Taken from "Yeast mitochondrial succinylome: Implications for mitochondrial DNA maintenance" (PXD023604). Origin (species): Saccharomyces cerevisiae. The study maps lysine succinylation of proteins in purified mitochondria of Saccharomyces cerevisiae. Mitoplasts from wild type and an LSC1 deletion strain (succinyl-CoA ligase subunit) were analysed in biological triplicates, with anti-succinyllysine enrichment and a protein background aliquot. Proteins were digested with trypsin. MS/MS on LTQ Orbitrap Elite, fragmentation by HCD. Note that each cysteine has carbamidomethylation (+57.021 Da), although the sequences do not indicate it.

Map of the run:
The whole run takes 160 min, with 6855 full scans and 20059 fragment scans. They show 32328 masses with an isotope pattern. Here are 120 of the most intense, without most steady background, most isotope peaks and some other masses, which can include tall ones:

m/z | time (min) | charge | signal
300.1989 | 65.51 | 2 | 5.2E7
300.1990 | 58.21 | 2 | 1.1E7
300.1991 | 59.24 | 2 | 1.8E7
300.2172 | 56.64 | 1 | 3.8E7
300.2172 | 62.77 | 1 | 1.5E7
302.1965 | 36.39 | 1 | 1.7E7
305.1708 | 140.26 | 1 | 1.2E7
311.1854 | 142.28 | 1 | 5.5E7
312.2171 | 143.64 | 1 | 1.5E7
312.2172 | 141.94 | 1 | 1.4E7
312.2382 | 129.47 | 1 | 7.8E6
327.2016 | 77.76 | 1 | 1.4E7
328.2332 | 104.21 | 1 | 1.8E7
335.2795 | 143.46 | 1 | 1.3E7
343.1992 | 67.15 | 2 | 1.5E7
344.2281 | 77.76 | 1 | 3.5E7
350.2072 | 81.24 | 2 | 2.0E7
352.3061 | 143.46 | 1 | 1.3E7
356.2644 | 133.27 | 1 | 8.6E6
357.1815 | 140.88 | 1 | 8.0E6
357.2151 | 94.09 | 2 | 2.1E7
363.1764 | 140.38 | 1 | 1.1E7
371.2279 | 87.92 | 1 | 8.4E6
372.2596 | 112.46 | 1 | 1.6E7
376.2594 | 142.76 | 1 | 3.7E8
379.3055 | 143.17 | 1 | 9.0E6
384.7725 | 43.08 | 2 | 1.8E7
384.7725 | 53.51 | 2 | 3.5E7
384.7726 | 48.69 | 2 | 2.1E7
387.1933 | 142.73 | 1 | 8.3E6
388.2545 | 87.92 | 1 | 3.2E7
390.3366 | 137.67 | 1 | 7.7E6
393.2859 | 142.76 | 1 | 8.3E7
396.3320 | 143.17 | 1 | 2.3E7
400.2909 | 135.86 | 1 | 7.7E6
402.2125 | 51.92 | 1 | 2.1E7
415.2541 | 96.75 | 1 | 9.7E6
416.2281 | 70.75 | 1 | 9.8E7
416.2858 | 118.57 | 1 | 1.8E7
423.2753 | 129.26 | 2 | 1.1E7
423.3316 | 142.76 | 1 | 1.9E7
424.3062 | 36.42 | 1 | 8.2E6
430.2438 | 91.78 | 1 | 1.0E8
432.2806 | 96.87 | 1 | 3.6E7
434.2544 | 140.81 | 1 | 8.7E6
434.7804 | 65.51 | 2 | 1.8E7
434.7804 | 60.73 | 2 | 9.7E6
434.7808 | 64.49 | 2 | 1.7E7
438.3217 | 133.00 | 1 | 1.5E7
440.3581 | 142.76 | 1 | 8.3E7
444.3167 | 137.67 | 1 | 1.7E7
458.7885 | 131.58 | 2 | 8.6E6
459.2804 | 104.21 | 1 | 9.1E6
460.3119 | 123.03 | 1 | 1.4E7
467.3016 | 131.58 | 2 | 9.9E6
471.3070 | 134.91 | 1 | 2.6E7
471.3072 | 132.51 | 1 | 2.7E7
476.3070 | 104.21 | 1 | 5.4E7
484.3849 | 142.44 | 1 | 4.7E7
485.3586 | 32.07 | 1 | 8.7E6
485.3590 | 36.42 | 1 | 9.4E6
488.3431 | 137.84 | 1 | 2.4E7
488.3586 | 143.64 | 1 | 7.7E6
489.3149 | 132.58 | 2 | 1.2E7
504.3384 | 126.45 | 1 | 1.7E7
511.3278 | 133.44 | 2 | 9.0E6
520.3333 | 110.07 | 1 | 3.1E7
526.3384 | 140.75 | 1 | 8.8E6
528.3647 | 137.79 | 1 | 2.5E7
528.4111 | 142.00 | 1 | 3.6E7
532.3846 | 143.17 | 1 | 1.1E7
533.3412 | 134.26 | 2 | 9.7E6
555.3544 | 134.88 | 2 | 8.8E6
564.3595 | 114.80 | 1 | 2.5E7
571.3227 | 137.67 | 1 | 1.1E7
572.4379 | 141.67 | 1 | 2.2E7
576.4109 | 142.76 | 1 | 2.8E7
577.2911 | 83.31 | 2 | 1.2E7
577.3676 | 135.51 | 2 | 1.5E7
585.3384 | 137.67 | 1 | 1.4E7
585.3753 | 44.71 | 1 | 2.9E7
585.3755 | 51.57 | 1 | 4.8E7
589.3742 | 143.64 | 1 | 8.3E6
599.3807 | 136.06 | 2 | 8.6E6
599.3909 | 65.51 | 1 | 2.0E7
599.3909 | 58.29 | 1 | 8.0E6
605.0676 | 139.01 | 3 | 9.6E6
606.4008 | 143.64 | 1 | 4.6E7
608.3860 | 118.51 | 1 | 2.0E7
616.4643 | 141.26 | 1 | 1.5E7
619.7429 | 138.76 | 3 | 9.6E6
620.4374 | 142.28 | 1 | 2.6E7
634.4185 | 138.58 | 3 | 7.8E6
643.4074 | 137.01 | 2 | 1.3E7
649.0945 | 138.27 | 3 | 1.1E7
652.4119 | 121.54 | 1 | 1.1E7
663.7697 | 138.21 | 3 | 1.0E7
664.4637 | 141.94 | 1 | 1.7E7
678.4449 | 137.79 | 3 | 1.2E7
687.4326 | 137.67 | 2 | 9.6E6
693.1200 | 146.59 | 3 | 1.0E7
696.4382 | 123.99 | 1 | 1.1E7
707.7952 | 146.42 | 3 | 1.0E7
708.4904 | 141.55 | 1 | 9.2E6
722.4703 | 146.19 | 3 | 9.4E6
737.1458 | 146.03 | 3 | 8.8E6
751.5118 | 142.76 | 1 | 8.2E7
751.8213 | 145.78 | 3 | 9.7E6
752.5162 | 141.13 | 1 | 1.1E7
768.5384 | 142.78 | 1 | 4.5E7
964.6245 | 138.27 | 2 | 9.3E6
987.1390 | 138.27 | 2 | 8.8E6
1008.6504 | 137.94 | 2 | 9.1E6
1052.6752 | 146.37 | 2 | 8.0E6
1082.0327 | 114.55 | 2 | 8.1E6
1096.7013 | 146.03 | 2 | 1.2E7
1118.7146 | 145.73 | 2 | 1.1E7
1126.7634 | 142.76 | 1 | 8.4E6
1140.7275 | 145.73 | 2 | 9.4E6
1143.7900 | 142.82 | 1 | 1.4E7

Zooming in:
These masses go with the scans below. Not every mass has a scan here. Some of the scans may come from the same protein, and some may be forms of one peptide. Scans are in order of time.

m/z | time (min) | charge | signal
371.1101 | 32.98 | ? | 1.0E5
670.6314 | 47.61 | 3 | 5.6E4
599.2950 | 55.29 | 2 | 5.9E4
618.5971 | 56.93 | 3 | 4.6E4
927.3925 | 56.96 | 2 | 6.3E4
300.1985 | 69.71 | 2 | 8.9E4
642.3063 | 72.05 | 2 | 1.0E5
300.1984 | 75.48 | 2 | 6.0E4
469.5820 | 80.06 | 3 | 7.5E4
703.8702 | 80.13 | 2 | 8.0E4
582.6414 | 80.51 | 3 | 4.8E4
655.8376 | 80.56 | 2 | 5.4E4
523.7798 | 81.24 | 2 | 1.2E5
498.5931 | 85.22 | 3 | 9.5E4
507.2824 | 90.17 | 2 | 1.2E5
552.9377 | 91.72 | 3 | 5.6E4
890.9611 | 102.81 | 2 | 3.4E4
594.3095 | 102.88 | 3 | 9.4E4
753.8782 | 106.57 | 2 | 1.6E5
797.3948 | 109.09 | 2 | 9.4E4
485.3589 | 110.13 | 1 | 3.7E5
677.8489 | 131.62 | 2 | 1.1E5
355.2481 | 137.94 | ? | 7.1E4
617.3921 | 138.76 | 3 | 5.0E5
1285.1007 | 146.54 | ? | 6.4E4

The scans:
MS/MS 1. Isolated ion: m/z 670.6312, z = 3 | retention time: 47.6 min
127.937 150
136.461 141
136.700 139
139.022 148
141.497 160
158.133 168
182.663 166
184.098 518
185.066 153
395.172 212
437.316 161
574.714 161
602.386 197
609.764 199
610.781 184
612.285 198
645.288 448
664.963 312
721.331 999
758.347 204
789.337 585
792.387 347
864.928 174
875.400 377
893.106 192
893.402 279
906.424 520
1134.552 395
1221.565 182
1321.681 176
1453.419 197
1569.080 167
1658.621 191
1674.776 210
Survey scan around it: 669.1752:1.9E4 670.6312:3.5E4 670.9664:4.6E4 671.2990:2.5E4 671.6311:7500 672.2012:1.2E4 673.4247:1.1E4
Peak annotations:
721.331 → y6
792.387 → y7 +A
906.424 → y8 +N
1134.552 → y9 +K(+100.02)
1221.565 → y10 +S
789.337 → b7
395.172 → b7(2+)
609.764 → b10(2+) +SK(+100.02)N
645.288 → b11(2+) +A
664.963 → precursor-NH3(3+)
Interpretation: RNAM(+15.99)DNASK(+100.02)NAGDM(+15.99)INR
Confidence: 90%
Could also be: none in contention

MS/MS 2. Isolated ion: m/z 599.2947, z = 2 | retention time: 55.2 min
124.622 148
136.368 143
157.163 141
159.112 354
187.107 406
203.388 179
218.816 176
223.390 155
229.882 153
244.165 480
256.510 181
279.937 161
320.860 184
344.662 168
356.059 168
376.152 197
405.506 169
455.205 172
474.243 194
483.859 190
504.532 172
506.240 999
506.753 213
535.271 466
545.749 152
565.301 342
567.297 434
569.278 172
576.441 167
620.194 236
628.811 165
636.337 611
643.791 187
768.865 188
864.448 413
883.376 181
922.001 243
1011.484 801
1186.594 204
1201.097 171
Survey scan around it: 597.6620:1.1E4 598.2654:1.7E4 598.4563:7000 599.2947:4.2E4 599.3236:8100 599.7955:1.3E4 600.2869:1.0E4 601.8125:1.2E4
Peak annotations:
244.165 → y2 +PK
565.301 → y5 +GTY
636.337 → y6 +A
864.448 → y7 +K(+100.02)
1011.484 → y8 +M(+15.99)
506.240 → y8(2+)
187.107 → b2 +SV
474.243 → y8-CH4SO(2+)
159.112 → a2
567.297 → precursor-CH4SO(2+)
376.152 → int(M(+15.99)K(+100.02))
Interpretation: SVM(+15.99)K(+100.02)AGTYPK
Confidence: 90%
Could also be: none in contention

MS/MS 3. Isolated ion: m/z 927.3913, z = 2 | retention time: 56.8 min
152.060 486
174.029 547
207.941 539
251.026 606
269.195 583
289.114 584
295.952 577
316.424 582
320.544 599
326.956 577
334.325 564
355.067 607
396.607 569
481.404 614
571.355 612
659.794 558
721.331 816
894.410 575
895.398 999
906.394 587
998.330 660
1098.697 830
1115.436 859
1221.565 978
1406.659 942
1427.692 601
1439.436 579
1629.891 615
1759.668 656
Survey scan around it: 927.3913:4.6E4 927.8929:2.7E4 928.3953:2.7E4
Peak annotations:
721.331 → y6
906.394 → y8 +NA
1221.565 → y10 +SK(+100.02)
1406.659 → y12 +NA
1115.436 → b10-H2O
895.398 → precursor-CH4SO(2+)
Interpretation: NAM(+15.99)DNASK(+100.02)NAGDM(+15.99)INR
Confidence: 90%
Could also be: none in contention

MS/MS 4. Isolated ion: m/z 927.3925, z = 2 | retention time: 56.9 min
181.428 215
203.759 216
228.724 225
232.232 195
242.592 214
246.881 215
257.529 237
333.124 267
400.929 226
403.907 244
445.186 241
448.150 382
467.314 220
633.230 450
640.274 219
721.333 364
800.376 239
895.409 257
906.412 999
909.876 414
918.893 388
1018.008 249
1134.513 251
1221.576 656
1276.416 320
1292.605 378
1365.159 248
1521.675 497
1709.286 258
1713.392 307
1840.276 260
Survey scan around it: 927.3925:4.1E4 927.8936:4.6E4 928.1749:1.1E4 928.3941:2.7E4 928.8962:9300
The same precursor as scan 3 and at about the same time. Shared peaks include scan 3's y6, y8 and y10.
Peak annotations:
721.333 → y6
906.412 → y8 +NA
1134.513 → y9 +K(+100.02)
1221.576 → y10 +S
1292.605 → y11 +A
1521.675 → y13 +DN
333.124 → b3 +NAM(+15.99)
448.150 → b4 +D
633.230 → b6 +NA
918.893 → precursor-NH3(2+)
Interpretation: NAM(+15.99)DNASK(+100.02)NAGDM(+15.99)INR
Confidence: 90%
Could also be: none in contention

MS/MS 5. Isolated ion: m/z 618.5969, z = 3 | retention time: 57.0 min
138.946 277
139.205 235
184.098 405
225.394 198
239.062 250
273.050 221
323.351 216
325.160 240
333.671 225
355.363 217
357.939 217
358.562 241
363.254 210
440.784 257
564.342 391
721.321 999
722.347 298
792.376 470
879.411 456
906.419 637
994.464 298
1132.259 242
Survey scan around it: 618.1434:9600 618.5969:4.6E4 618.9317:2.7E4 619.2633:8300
Relative to scan 1, the neutral mass is about 156.10 Da lighter. The peaks in common include that scan's y6, y7 and y8.
Peak annotations:
721.321 → y6
792.376 → y7 +A
906.419 → y8 +N
Interpretation: NAM(+15.99)DNASK(+100.02)NAGDM(+15.99)INR
Confidence: 60%
Could also be: none in contention

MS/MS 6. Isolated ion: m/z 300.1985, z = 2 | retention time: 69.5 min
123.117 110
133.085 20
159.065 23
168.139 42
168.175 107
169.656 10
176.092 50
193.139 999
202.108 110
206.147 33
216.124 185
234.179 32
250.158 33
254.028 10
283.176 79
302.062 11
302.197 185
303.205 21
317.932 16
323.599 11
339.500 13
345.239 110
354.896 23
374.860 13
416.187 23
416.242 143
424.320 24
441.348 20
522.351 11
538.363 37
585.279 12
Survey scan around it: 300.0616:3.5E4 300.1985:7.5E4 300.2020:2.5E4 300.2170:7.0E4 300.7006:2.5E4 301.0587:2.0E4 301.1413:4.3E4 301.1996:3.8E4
Peak annotations: no ion series assigned
Interpretation: unknown

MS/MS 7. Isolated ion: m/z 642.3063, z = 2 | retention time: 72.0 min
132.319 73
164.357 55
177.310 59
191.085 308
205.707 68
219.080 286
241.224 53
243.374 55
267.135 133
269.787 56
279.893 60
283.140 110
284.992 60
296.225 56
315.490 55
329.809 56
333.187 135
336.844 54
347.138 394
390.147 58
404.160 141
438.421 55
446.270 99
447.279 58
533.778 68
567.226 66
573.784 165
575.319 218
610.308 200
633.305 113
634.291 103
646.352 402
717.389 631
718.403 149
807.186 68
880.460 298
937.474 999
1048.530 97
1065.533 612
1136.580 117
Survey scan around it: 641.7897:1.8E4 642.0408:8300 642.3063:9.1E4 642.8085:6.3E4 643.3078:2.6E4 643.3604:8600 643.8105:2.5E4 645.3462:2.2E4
Peak annotations:
333.187 → y3 +SAR
446.270 → y4 +I
575.319 → y5 +E
646.352 → y6 +A
717.389 → y7 +A
880.460 → y8 +Y
937.474 → y9 +G
1065.533 → y10 +Q
1136.580 → y11 +A
219.080 → b2 +M(+15.99)A
347.138 → b3 +Q
404.160 → b4 +G
567.226 → b5 +Y
283.140 → b3-CH4SO
191.085 → a2
610.308 → precursor-CH4SO(2+)
633.305 → precursor-H2O(2+)
Interpretation: M(+15.99)AQGYAAEISAR
Confidence: 99%
Could also be: none in contention

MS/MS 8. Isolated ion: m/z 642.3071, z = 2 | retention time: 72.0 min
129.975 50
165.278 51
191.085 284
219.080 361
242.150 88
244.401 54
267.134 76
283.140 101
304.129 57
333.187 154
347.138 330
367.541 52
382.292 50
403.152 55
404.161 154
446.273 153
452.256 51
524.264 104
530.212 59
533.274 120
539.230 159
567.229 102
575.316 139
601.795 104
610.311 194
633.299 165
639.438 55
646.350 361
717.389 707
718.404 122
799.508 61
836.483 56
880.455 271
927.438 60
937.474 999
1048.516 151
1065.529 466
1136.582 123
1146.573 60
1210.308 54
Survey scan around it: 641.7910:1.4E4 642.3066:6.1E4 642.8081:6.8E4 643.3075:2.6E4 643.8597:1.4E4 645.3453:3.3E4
Same precursor as scan 7 and at about the same time. Shared peaks include that scan's y4, y5, y6, y7, y8, y9, y10 and y11.
Peak annotations:
333.187 → y3 +SAR
446.273 → y4 +I
575.316 → y5 +E
646.350 → y6 +A
717.389 → y7 +A
880.455 → y8 +Y
937.474 → y9 +G
1065.529 → y10 +Q
533.274 → y10(2+)
1136.582 → y11 +A
219.080 → b2 +M(+15.99)A
347.138 → b3 +Q
404.161 → b4 +G
567.229 → b5 +Y
1048.516 → y10-NH3
524.264 → y10-H2O(2+)
283.140 → b3-CH4SO
191.085 → a2
539.230 → a5
610.311 → precursor-CH4SO(2+)
633.299 → precursor-H2O(2+)
Interpretation: M(+15.99)AQGYAAEISAR
Confidence: 99%
Could also be: none in contention

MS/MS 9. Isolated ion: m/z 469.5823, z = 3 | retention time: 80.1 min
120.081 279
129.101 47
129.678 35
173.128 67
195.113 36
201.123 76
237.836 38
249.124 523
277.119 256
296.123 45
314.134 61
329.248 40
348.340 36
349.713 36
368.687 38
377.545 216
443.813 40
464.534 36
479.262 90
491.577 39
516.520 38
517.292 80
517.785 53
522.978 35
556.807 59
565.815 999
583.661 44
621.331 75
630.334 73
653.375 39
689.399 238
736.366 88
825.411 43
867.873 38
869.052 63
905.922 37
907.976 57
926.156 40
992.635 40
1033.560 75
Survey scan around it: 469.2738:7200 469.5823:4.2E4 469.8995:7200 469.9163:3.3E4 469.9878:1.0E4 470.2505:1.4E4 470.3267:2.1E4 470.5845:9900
Peak annotations:
479.262 → y4
689.399 → y6 +PI
1033.560 → y9 +SEK
517.292 → y9(2+)
565.815 → y10(2+) +P
377.545 → y10(3+)
630.334 → y11(2+) +E
277.119 → b2 +FE
129.101 → y1-H2O
201.123 → y2-NH3
556.807 → y10-H2O(2+)
621.331 → y11-H2O(2+)
249.124 → a2
296.123 → int(EPS-H2O)
314.134 → int(EPS)
120.081 → imm(F)
Interpretation: FEPSEKPIFNAK
Confidence: 90%
Could also be: none in contention

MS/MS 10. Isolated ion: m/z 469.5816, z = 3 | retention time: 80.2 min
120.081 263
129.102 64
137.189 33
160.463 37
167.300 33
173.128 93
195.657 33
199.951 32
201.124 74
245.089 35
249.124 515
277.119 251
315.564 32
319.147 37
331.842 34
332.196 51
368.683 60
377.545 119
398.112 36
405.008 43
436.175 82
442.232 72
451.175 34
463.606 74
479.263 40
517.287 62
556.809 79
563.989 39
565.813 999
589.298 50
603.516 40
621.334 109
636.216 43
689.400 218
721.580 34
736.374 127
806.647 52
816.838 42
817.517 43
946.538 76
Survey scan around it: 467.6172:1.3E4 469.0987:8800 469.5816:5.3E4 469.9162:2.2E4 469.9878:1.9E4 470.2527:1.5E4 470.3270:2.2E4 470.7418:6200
Same precursor as scan 9 and at about the same time. Recurring here: that scan's b2, y4, y6, y9(2+), y10(2+) and y10(3+).
Peak annotations:
332.196 → y3 +NAK
479.263 → y4 +F
689.400 → y6 +PI
946.538 → y8 +EK
517.287 → y9(2+) +S
565.813 → y10(2+) +P
377.545 → y10(3+)
277.119 → b2 +FE
129.102 → y1-H2O
201.124 → y2-NH3
556.809 → y10-H2O(2+)
621.334 → y11-H2O(2+)
249.124 → a2
442.232 → int(PSEK)
120.081 → imm(F)
Interpretation: FEPSEKPIFNAK
Confidence: 99%
Could also be: none in contention

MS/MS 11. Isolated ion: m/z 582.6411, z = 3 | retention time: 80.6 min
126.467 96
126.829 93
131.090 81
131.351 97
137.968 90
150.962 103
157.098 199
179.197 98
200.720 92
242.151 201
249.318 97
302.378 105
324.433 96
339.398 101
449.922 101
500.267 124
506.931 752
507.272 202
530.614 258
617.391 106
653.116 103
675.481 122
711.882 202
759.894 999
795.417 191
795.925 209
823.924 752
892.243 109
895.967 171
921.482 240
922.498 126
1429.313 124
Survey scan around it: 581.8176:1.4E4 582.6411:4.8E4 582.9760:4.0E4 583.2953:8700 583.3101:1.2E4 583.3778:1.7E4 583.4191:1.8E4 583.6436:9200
Peak annotations: no ion series assigned
Interpretation: not identified

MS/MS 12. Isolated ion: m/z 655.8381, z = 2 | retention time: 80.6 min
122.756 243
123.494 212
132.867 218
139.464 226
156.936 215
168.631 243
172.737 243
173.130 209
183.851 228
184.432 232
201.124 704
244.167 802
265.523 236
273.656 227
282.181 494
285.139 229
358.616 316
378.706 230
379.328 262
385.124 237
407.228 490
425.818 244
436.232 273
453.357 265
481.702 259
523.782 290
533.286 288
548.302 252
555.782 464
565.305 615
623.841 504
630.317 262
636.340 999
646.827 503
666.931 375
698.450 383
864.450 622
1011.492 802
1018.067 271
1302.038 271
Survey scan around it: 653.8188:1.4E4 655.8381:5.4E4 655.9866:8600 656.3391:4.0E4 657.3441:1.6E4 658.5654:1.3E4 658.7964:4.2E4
Against scan 2, the neutral mass is about 113.09 Da heavier. Shared peaks include scan 2's y2, y5, y6, y7 and y8.
Peak annotations:
244.167 → y2 +PK
407.228 → y3 +Y
565.305 → y5 +GT
636.340 → y6 +A
864.450 → y7 +K(+100.02)
1011.492 → y8 +M(+15.99)
555.782 → y9(2+) +V
201.124 → b2 +LS
523.782 → y9-CH4SO(2+)
282.181 → b3-H2O
173.130 → a2
623.841 → precursor-CH4SO(2+)
646.827 → precursor-H2O(2+)
Interpretation: LSVM(+15.99)K(+100.02)AGTYPK
Confidence: 90%
Could also be: none in contention

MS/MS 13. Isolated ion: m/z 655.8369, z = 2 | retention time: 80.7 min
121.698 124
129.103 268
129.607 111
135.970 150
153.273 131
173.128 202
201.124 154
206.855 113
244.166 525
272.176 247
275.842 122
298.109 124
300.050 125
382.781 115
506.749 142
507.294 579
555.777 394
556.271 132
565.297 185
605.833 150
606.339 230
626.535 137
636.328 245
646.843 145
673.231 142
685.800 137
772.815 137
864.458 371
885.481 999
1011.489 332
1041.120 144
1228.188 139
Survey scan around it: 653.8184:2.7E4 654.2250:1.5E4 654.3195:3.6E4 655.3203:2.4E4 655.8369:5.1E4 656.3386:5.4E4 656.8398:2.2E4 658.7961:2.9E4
The same precursor as scan 12 and at about the same time. The peaks in common include that scan's b2, y2, y5, y6, y7, y8 and y9(2+).
Peak annotations:
244.166 → y2 +PK
565.297 → y5 +GTY
636.328 → y6 +A
864.458 → y7 +K(+100.02)
1011.489 → y8 +M(+15.99)
555.777 → y9(2+) +V
201.124 → b2 +LS
129.103 → y1-H2O
173.128 → a2
646.843 → precursor-H2O(2+)
Interpretation: LSVM(+15.99)K(+100.02)AGTYPK
Confidence: 90%
Could also be: none in contention

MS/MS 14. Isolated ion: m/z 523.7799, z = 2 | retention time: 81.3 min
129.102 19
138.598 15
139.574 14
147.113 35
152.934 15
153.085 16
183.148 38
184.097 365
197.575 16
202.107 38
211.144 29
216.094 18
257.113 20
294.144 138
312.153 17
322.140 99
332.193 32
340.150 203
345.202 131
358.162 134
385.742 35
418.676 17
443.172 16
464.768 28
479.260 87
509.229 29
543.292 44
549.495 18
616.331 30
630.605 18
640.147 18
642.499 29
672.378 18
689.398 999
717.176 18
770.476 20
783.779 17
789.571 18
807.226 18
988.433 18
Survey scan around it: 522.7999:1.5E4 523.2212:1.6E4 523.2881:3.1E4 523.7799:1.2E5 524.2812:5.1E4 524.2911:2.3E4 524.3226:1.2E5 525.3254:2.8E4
Relative to scan 10, the neutral mass is about 360.18 Da lighter. Shared peaks include that scan's y3, y4 and y6.
Peak annotations:
147.113 → y1 +K
332.193 → y3 +NA
479.260 → y4 +F
689.398 → y6 +PI
345.202 → y6(2+)
358.162 → b2 +EK(+100.02)
129.102 → y1-H2O
340.150 → b2-H2O
183.148 → int(PI-CO)
211.144 → int(PI)
543.292 → int(PIFNA)
Interpretation: EK(+100.02)PIFNAK
Confidence: 90%
Could also be: none in contention

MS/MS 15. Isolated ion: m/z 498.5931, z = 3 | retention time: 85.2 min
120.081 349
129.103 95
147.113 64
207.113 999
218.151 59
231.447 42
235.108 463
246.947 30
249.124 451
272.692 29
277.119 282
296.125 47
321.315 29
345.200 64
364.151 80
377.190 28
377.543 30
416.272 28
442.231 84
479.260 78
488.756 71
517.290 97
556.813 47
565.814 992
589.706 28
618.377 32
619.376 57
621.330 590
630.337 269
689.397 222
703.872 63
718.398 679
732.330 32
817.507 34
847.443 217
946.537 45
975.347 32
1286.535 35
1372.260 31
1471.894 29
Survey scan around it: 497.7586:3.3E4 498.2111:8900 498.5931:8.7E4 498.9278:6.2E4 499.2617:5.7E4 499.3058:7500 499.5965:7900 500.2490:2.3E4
Against scan 9, this peptide measures about 87.03 Da heavier. Shared peaks include that scan's y4, y6, y9(2+), y10(2+), y10(3+) and y11(2+). Moved by the same mass: scan 9's b2 to 364.151 (b3 here).
Peak annotations:
147.113 → y1 +K
218.151 → y2 +A
479.260 → y4 +FN
689.397 → y6 +PI
345.200 → y6(2+)
946.537 → y8 +EK
517.290 → y9(2+) +S
565.814 → y10(2+) +P
377.543 → y10(3+)
630.337 → y11(2+) +E
703.872 → y12(2+) +F
235.108 → b2 +SF
364.151 → b3 +E
129.103 → y1-H2O
556.813 → y10-H2O(2+)
621.330 → y11-H2O(2+)
207.113 → a2
249.124 → int(FE-CO)
277.119 → int(FE)
442.231 → int(PSEK)
120.081 → imm(F)
Interpretation: SFEPSEKPIFNAK
Confidence: 99%
Could also be: none in contention

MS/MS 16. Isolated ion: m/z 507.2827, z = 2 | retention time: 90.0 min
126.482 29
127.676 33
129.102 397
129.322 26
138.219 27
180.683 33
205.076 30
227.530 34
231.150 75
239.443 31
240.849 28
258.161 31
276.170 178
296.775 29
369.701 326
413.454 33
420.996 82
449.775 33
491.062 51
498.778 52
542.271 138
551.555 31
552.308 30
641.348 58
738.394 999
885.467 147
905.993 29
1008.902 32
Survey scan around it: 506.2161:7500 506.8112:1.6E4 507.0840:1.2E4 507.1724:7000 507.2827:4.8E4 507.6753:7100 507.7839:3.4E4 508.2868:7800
Peak annotations:
542.271 → y4
641.348 → y5 +V
738.394 → y6 +P
369.701 → y6(2+)
885.467 → y7 +F
276.170 → b2 +KF
258.161 → b2-H2O
498.778 → precursor-NH3(2+)
Interpretation: KFPVFYGR
Confidence: 99%
Could also be: none in contention

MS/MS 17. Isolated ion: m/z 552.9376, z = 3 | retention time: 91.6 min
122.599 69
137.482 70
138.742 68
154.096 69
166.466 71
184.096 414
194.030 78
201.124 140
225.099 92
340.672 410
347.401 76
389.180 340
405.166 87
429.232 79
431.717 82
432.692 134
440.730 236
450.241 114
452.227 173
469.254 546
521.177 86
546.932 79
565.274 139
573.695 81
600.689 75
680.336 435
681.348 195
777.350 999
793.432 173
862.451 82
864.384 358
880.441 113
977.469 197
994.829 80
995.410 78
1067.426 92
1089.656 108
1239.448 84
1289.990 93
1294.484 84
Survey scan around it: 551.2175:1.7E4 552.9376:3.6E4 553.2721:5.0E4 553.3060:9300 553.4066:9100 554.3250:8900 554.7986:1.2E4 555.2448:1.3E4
Peak annotations:
452.227 → y3 +NYR
680.336 → y4 +K(+100.02)
340.672 → y4(2+)
862.451 → b7
977.469 → b8 +D
777.350 → y5-H2O
389.180 → y5-H2O(2+)
864.384 → y6-H2O
432.692 → y6-H2O(2+)
546.932 → precursor-H2O(3+)
201.124 → int(IS)
Interpretation: DVRQYISDK(+100.02)NYR
Confidence: 90%
Could also be: none in contention

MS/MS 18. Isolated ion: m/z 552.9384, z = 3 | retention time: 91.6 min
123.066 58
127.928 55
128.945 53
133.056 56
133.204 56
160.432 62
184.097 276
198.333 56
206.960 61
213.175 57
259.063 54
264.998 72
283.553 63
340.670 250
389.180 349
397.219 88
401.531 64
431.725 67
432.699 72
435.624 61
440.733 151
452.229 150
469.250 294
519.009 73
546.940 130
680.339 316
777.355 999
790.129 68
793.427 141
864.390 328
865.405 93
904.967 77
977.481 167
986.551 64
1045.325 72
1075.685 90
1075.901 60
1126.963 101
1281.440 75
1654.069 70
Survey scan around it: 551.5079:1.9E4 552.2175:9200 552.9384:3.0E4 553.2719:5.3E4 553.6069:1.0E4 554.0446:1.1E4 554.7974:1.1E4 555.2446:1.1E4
The same precursor as scan 17 and at about the same time. The peaks in common include scan 17's b8, y3, y4 and y4(2+).
Peak annotations:
452.229 → y3 +NYR
680.339 → y4 +K(+100.02)
340.670 → y4(2+)
431.725 → b7(2+)
977.481 → b8 +D
777.355 → y5-H2O
389.180 → y5-H2O(2+)
864.390 → y6-H2O
432.699 → y6-H2O(2+)
546.940 → precursor-H2O(3+)
Interpretation: DVRQYISDK(+100.02)NYR
Confidence: 90%
Could also be: none in contention

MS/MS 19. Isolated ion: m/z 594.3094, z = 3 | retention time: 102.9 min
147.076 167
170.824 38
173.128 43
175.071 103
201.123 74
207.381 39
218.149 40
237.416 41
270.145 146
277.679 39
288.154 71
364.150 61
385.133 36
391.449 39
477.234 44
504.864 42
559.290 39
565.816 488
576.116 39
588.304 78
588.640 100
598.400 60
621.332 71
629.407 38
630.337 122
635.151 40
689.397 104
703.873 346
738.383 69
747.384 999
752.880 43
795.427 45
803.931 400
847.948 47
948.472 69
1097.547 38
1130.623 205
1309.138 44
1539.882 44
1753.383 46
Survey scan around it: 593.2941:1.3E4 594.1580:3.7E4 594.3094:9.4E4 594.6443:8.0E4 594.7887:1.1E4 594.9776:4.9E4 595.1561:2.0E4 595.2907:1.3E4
Against scan 15, this peptide measures about 287.15 Da heavier. Recurring here: that scan's y2, y6, y10(2+), y11(2+) and y12(2+).
Peak annotations:
218.149 → y2 +AK
689.397 → y6
1130.623 → y10
565.816 → y10(2+)
630.337 → y11(2+) +E
703.873 → y12(2+) +F
747.384 → y13(2+) +S
803.931 → y14(2+) +L
175.071 → b2 +SS
288.154 → b3 +L
201.123 → y2-NH3
621.332 → y11-H2O(2+)
738.383 → y13-H2O(2+)
795.427 → y14-NH3(2+)
270.145 → b3-H2O
147.076 → a2
588.304 → precursor-H2O(3+)
588.640 → precursor-NH3(3+)
364.150 → int(SFE)
477.234 → int(LSFE)
Interpretation: SSLSFEPSEKPIFNAK
Confidence: 90%
Could also be: none in contention

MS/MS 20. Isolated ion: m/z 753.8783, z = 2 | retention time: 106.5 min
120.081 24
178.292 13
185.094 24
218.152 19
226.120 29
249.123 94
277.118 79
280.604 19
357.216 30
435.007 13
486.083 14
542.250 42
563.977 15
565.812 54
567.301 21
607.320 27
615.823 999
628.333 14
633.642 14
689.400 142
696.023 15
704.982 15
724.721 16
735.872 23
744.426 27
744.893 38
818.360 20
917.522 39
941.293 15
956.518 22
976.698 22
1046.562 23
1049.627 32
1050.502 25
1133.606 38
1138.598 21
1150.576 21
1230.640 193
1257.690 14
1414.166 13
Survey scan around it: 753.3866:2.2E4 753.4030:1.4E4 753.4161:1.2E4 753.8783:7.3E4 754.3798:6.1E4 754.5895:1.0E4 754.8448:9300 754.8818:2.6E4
Relative to scan 9, this peptide measures about 100.02 Da heavier. Shared peaks include that scan's b2 and y6. Moved by the same mass, divided by the ion's charge: scan 9's y9(2+) to 567.301, y10(2+) to 615.823.
Peak annotations:
218.152 → y2 +AK
689.400 → y6
917.522 → y7 +K(+100.02)
1046.562 → y8 +E
567.301 → y9(2+) +S
1230.640 → y10 +P
615.823 → y10(2+)
277.118 → b2 +FE
818.360 → b6
607.320 → y10-NH3(2+)
249.123 → a2
185.094 → int(PS)
542.250 → int(PSEK(+100.02))
120.081 → imm(F)
Interpretation: FEPSEK(+100.02)PIFNAK
Confidence: 90%
Could also be: none in contention

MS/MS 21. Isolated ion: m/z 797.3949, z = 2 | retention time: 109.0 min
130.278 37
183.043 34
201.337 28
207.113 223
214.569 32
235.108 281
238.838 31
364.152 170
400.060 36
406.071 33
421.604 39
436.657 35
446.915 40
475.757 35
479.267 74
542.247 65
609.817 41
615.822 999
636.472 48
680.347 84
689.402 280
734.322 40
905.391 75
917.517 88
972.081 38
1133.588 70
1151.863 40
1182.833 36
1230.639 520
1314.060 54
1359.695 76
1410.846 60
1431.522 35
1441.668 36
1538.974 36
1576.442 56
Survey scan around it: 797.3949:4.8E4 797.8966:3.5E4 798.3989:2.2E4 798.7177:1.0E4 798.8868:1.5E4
Against scan 20, this peptide measures about 87.03 Da heavier. Recurring here: scan 20's y6, y7, y10 and y10(2+). Moved by the same mass: that scan's b2 to 364.152 (b3 here), b6 to 905.391 (b7 here), y8 to 1133.588 (y9 here).
Peak annotations:
479.267 → y4
689.402 → y6 +PI
917.517 → y7 +K(+100.02)
1133.588 → y9 +SE
1230.639 → y10 +P
615.822 → y10(2+)
1359.695 → y11 +E
680.347 → y11(2+)
235.108 → b2 +SF
364.152 → b3 +E
905.391 → b7
207.113 → a2
542.247 → int(PSEK(+100.02))
Interpretation: SFEPSEK(+100.02)PIFNAK
Confidence: 90%
Could also be: none in contention

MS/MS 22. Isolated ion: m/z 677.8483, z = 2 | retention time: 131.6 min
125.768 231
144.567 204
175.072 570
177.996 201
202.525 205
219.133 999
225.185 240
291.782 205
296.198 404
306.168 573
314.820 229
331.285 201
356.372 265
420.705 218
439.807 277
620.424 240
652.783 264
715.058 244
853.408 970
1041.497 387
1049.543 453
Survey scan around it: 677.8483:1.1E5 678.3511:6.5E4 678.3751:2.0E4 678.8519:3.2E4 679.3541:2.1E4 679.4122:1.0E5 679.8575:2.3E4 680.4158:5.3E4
Peak annotations:
219.133 → y2 +SL
306.168 → y3 +S
1041.497 → y9
853.408 → b7
1049.543 → b9 +PV
296.198 → b3-H2O
175.072 → int(SS)
Interpretation: ISIFYNDPVSSL
Confidence: 85%
Could also be: none in contention

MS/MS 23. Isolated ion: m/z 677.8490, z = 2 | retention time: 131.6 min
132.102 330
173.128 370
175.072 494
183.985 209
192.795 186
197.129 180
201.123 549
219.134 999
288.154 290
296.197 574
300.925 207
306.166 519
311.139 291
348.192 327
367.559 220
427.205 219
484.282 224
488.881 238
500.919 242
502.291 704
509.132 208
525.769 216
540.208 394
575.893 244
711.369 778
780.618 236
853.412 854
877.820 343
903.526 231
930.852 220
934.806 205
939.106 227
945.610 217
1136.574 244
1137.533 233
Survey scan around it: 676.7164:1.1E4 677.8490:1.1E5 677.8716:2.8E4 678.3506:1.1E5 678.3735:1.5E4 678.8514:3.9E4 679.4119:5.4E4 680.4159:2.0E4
The same precursor as scan 22 and at about the same time. The peaks in common include that scan's b7, y2 and y3.
Peak annotations:
132.102 → y1 +L
219.134 → y2 +S
306.166 → y3 +S
502.291 → y5 +PV
201.123 → b2 +IS
853.412 → b7
1136.574 → b10 +PVS
288.154 → y3-H2O
484.282 → y5-H2O
296.197 → b3-H2O
173.128 → a2
175.072 → int(SS)
197.129 → int(PV)
311.139 → int(FY)
348.192 → int(SIF)
540.208 → int(FYND)
Interpretation: ISIFYNDPVSSL
Confidence: 90%
Could also be: none in contention

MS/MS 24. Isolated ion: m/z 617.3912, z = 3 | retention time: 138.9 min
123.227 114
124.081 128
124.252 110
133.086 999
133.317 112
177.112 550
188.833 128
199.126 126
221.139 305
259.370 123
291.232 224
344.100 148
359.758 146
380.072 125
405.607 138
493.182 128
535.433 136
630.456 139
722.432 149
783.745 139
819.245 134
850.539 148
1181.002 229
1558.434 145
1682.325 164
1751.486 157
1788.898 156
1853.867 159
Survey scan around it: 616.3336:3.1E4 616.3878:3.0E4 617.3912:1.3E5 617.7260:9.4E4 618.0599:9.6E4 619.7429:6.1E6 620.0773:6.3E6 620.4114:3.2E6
Peak annotations: no ion series assigned
Interpretation: no confident match

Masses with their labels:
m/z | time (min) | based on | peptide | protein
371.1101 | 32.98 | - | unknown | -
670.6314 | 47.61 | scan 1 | RNAM(+15.99)DNASK(+100.02)NAGDM(+15.99)INR | ATP3
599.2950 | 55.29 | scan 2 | SVM(+15.99)K(+100.02)AGTYPK | ATP3
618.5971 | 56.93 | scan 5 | NAM(+15.99)DNASK(+100.02)NAGDM(+15.99)INR (uncertain) | ATP3, if the peptide is right
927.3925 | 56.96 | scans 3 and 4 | NAM(+15.99)DNASK(+100.02)NAGDM(+15.99)INR | ATP3
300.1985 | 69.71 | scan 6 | unknown | -
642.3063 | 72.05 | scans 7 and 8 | M(+15.99)AQGYAAEISAR | ATP3
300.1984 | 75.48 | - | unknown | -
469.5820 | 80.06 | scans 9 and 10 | FEPSEKPIFNAK | ATP3
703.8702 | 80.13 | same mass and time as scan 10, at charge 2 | FEPSEKPIFNAK | ATP3
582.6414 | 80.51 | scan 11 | unknown | -
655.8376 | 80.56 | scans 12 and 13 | LSVM(+15.99)K(+100.02)AGTYPK | ATP3
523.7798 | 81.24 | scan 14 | EK(+100.02)PIFNAK | ATP3
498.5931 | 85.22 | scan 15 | SFEPSEKPIFNAK | ATP3
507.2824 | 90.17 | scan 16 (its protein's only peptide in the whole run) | KFPVFYGR | EHT1 (rests on one peptide)
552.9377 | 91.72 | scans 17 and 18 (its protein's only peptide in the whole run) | DVRQYISDK(+100.02)NYR | GAS1 (rests on one peptide)
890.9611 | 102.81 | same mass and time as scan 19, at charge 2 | SSLSFEPSEKPIFNAK | ATP3
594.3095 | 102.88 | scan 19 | SSLSFEPSEKPIFNAK | ATP3
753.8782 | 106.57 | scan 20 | FEPSEK(+100.02)PIFNAK | ATP3
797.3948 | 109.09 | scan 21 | SFEPSEK(+100.02)PIFNAK | ATP3
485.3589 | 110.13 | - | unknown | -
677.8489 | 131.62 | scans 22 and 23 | ISIFYNDPVSSL | ATP3
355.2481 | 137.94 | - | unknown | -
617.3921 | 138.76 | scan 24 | unknown | -
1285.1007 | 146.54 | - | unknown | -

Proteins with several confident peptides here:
- Scans 1, 2, 3, 4, 7, 8, 9, 10, 12, 13, 14, 15, 19, 20, 21, 22 and 23: 10 peptides of ATP synthase subunit gamma, mitochondrial (ATP3, P38077). These scans cover residues 184-219 and 255-283 of its 311 residues. Scan 5 may belong here too.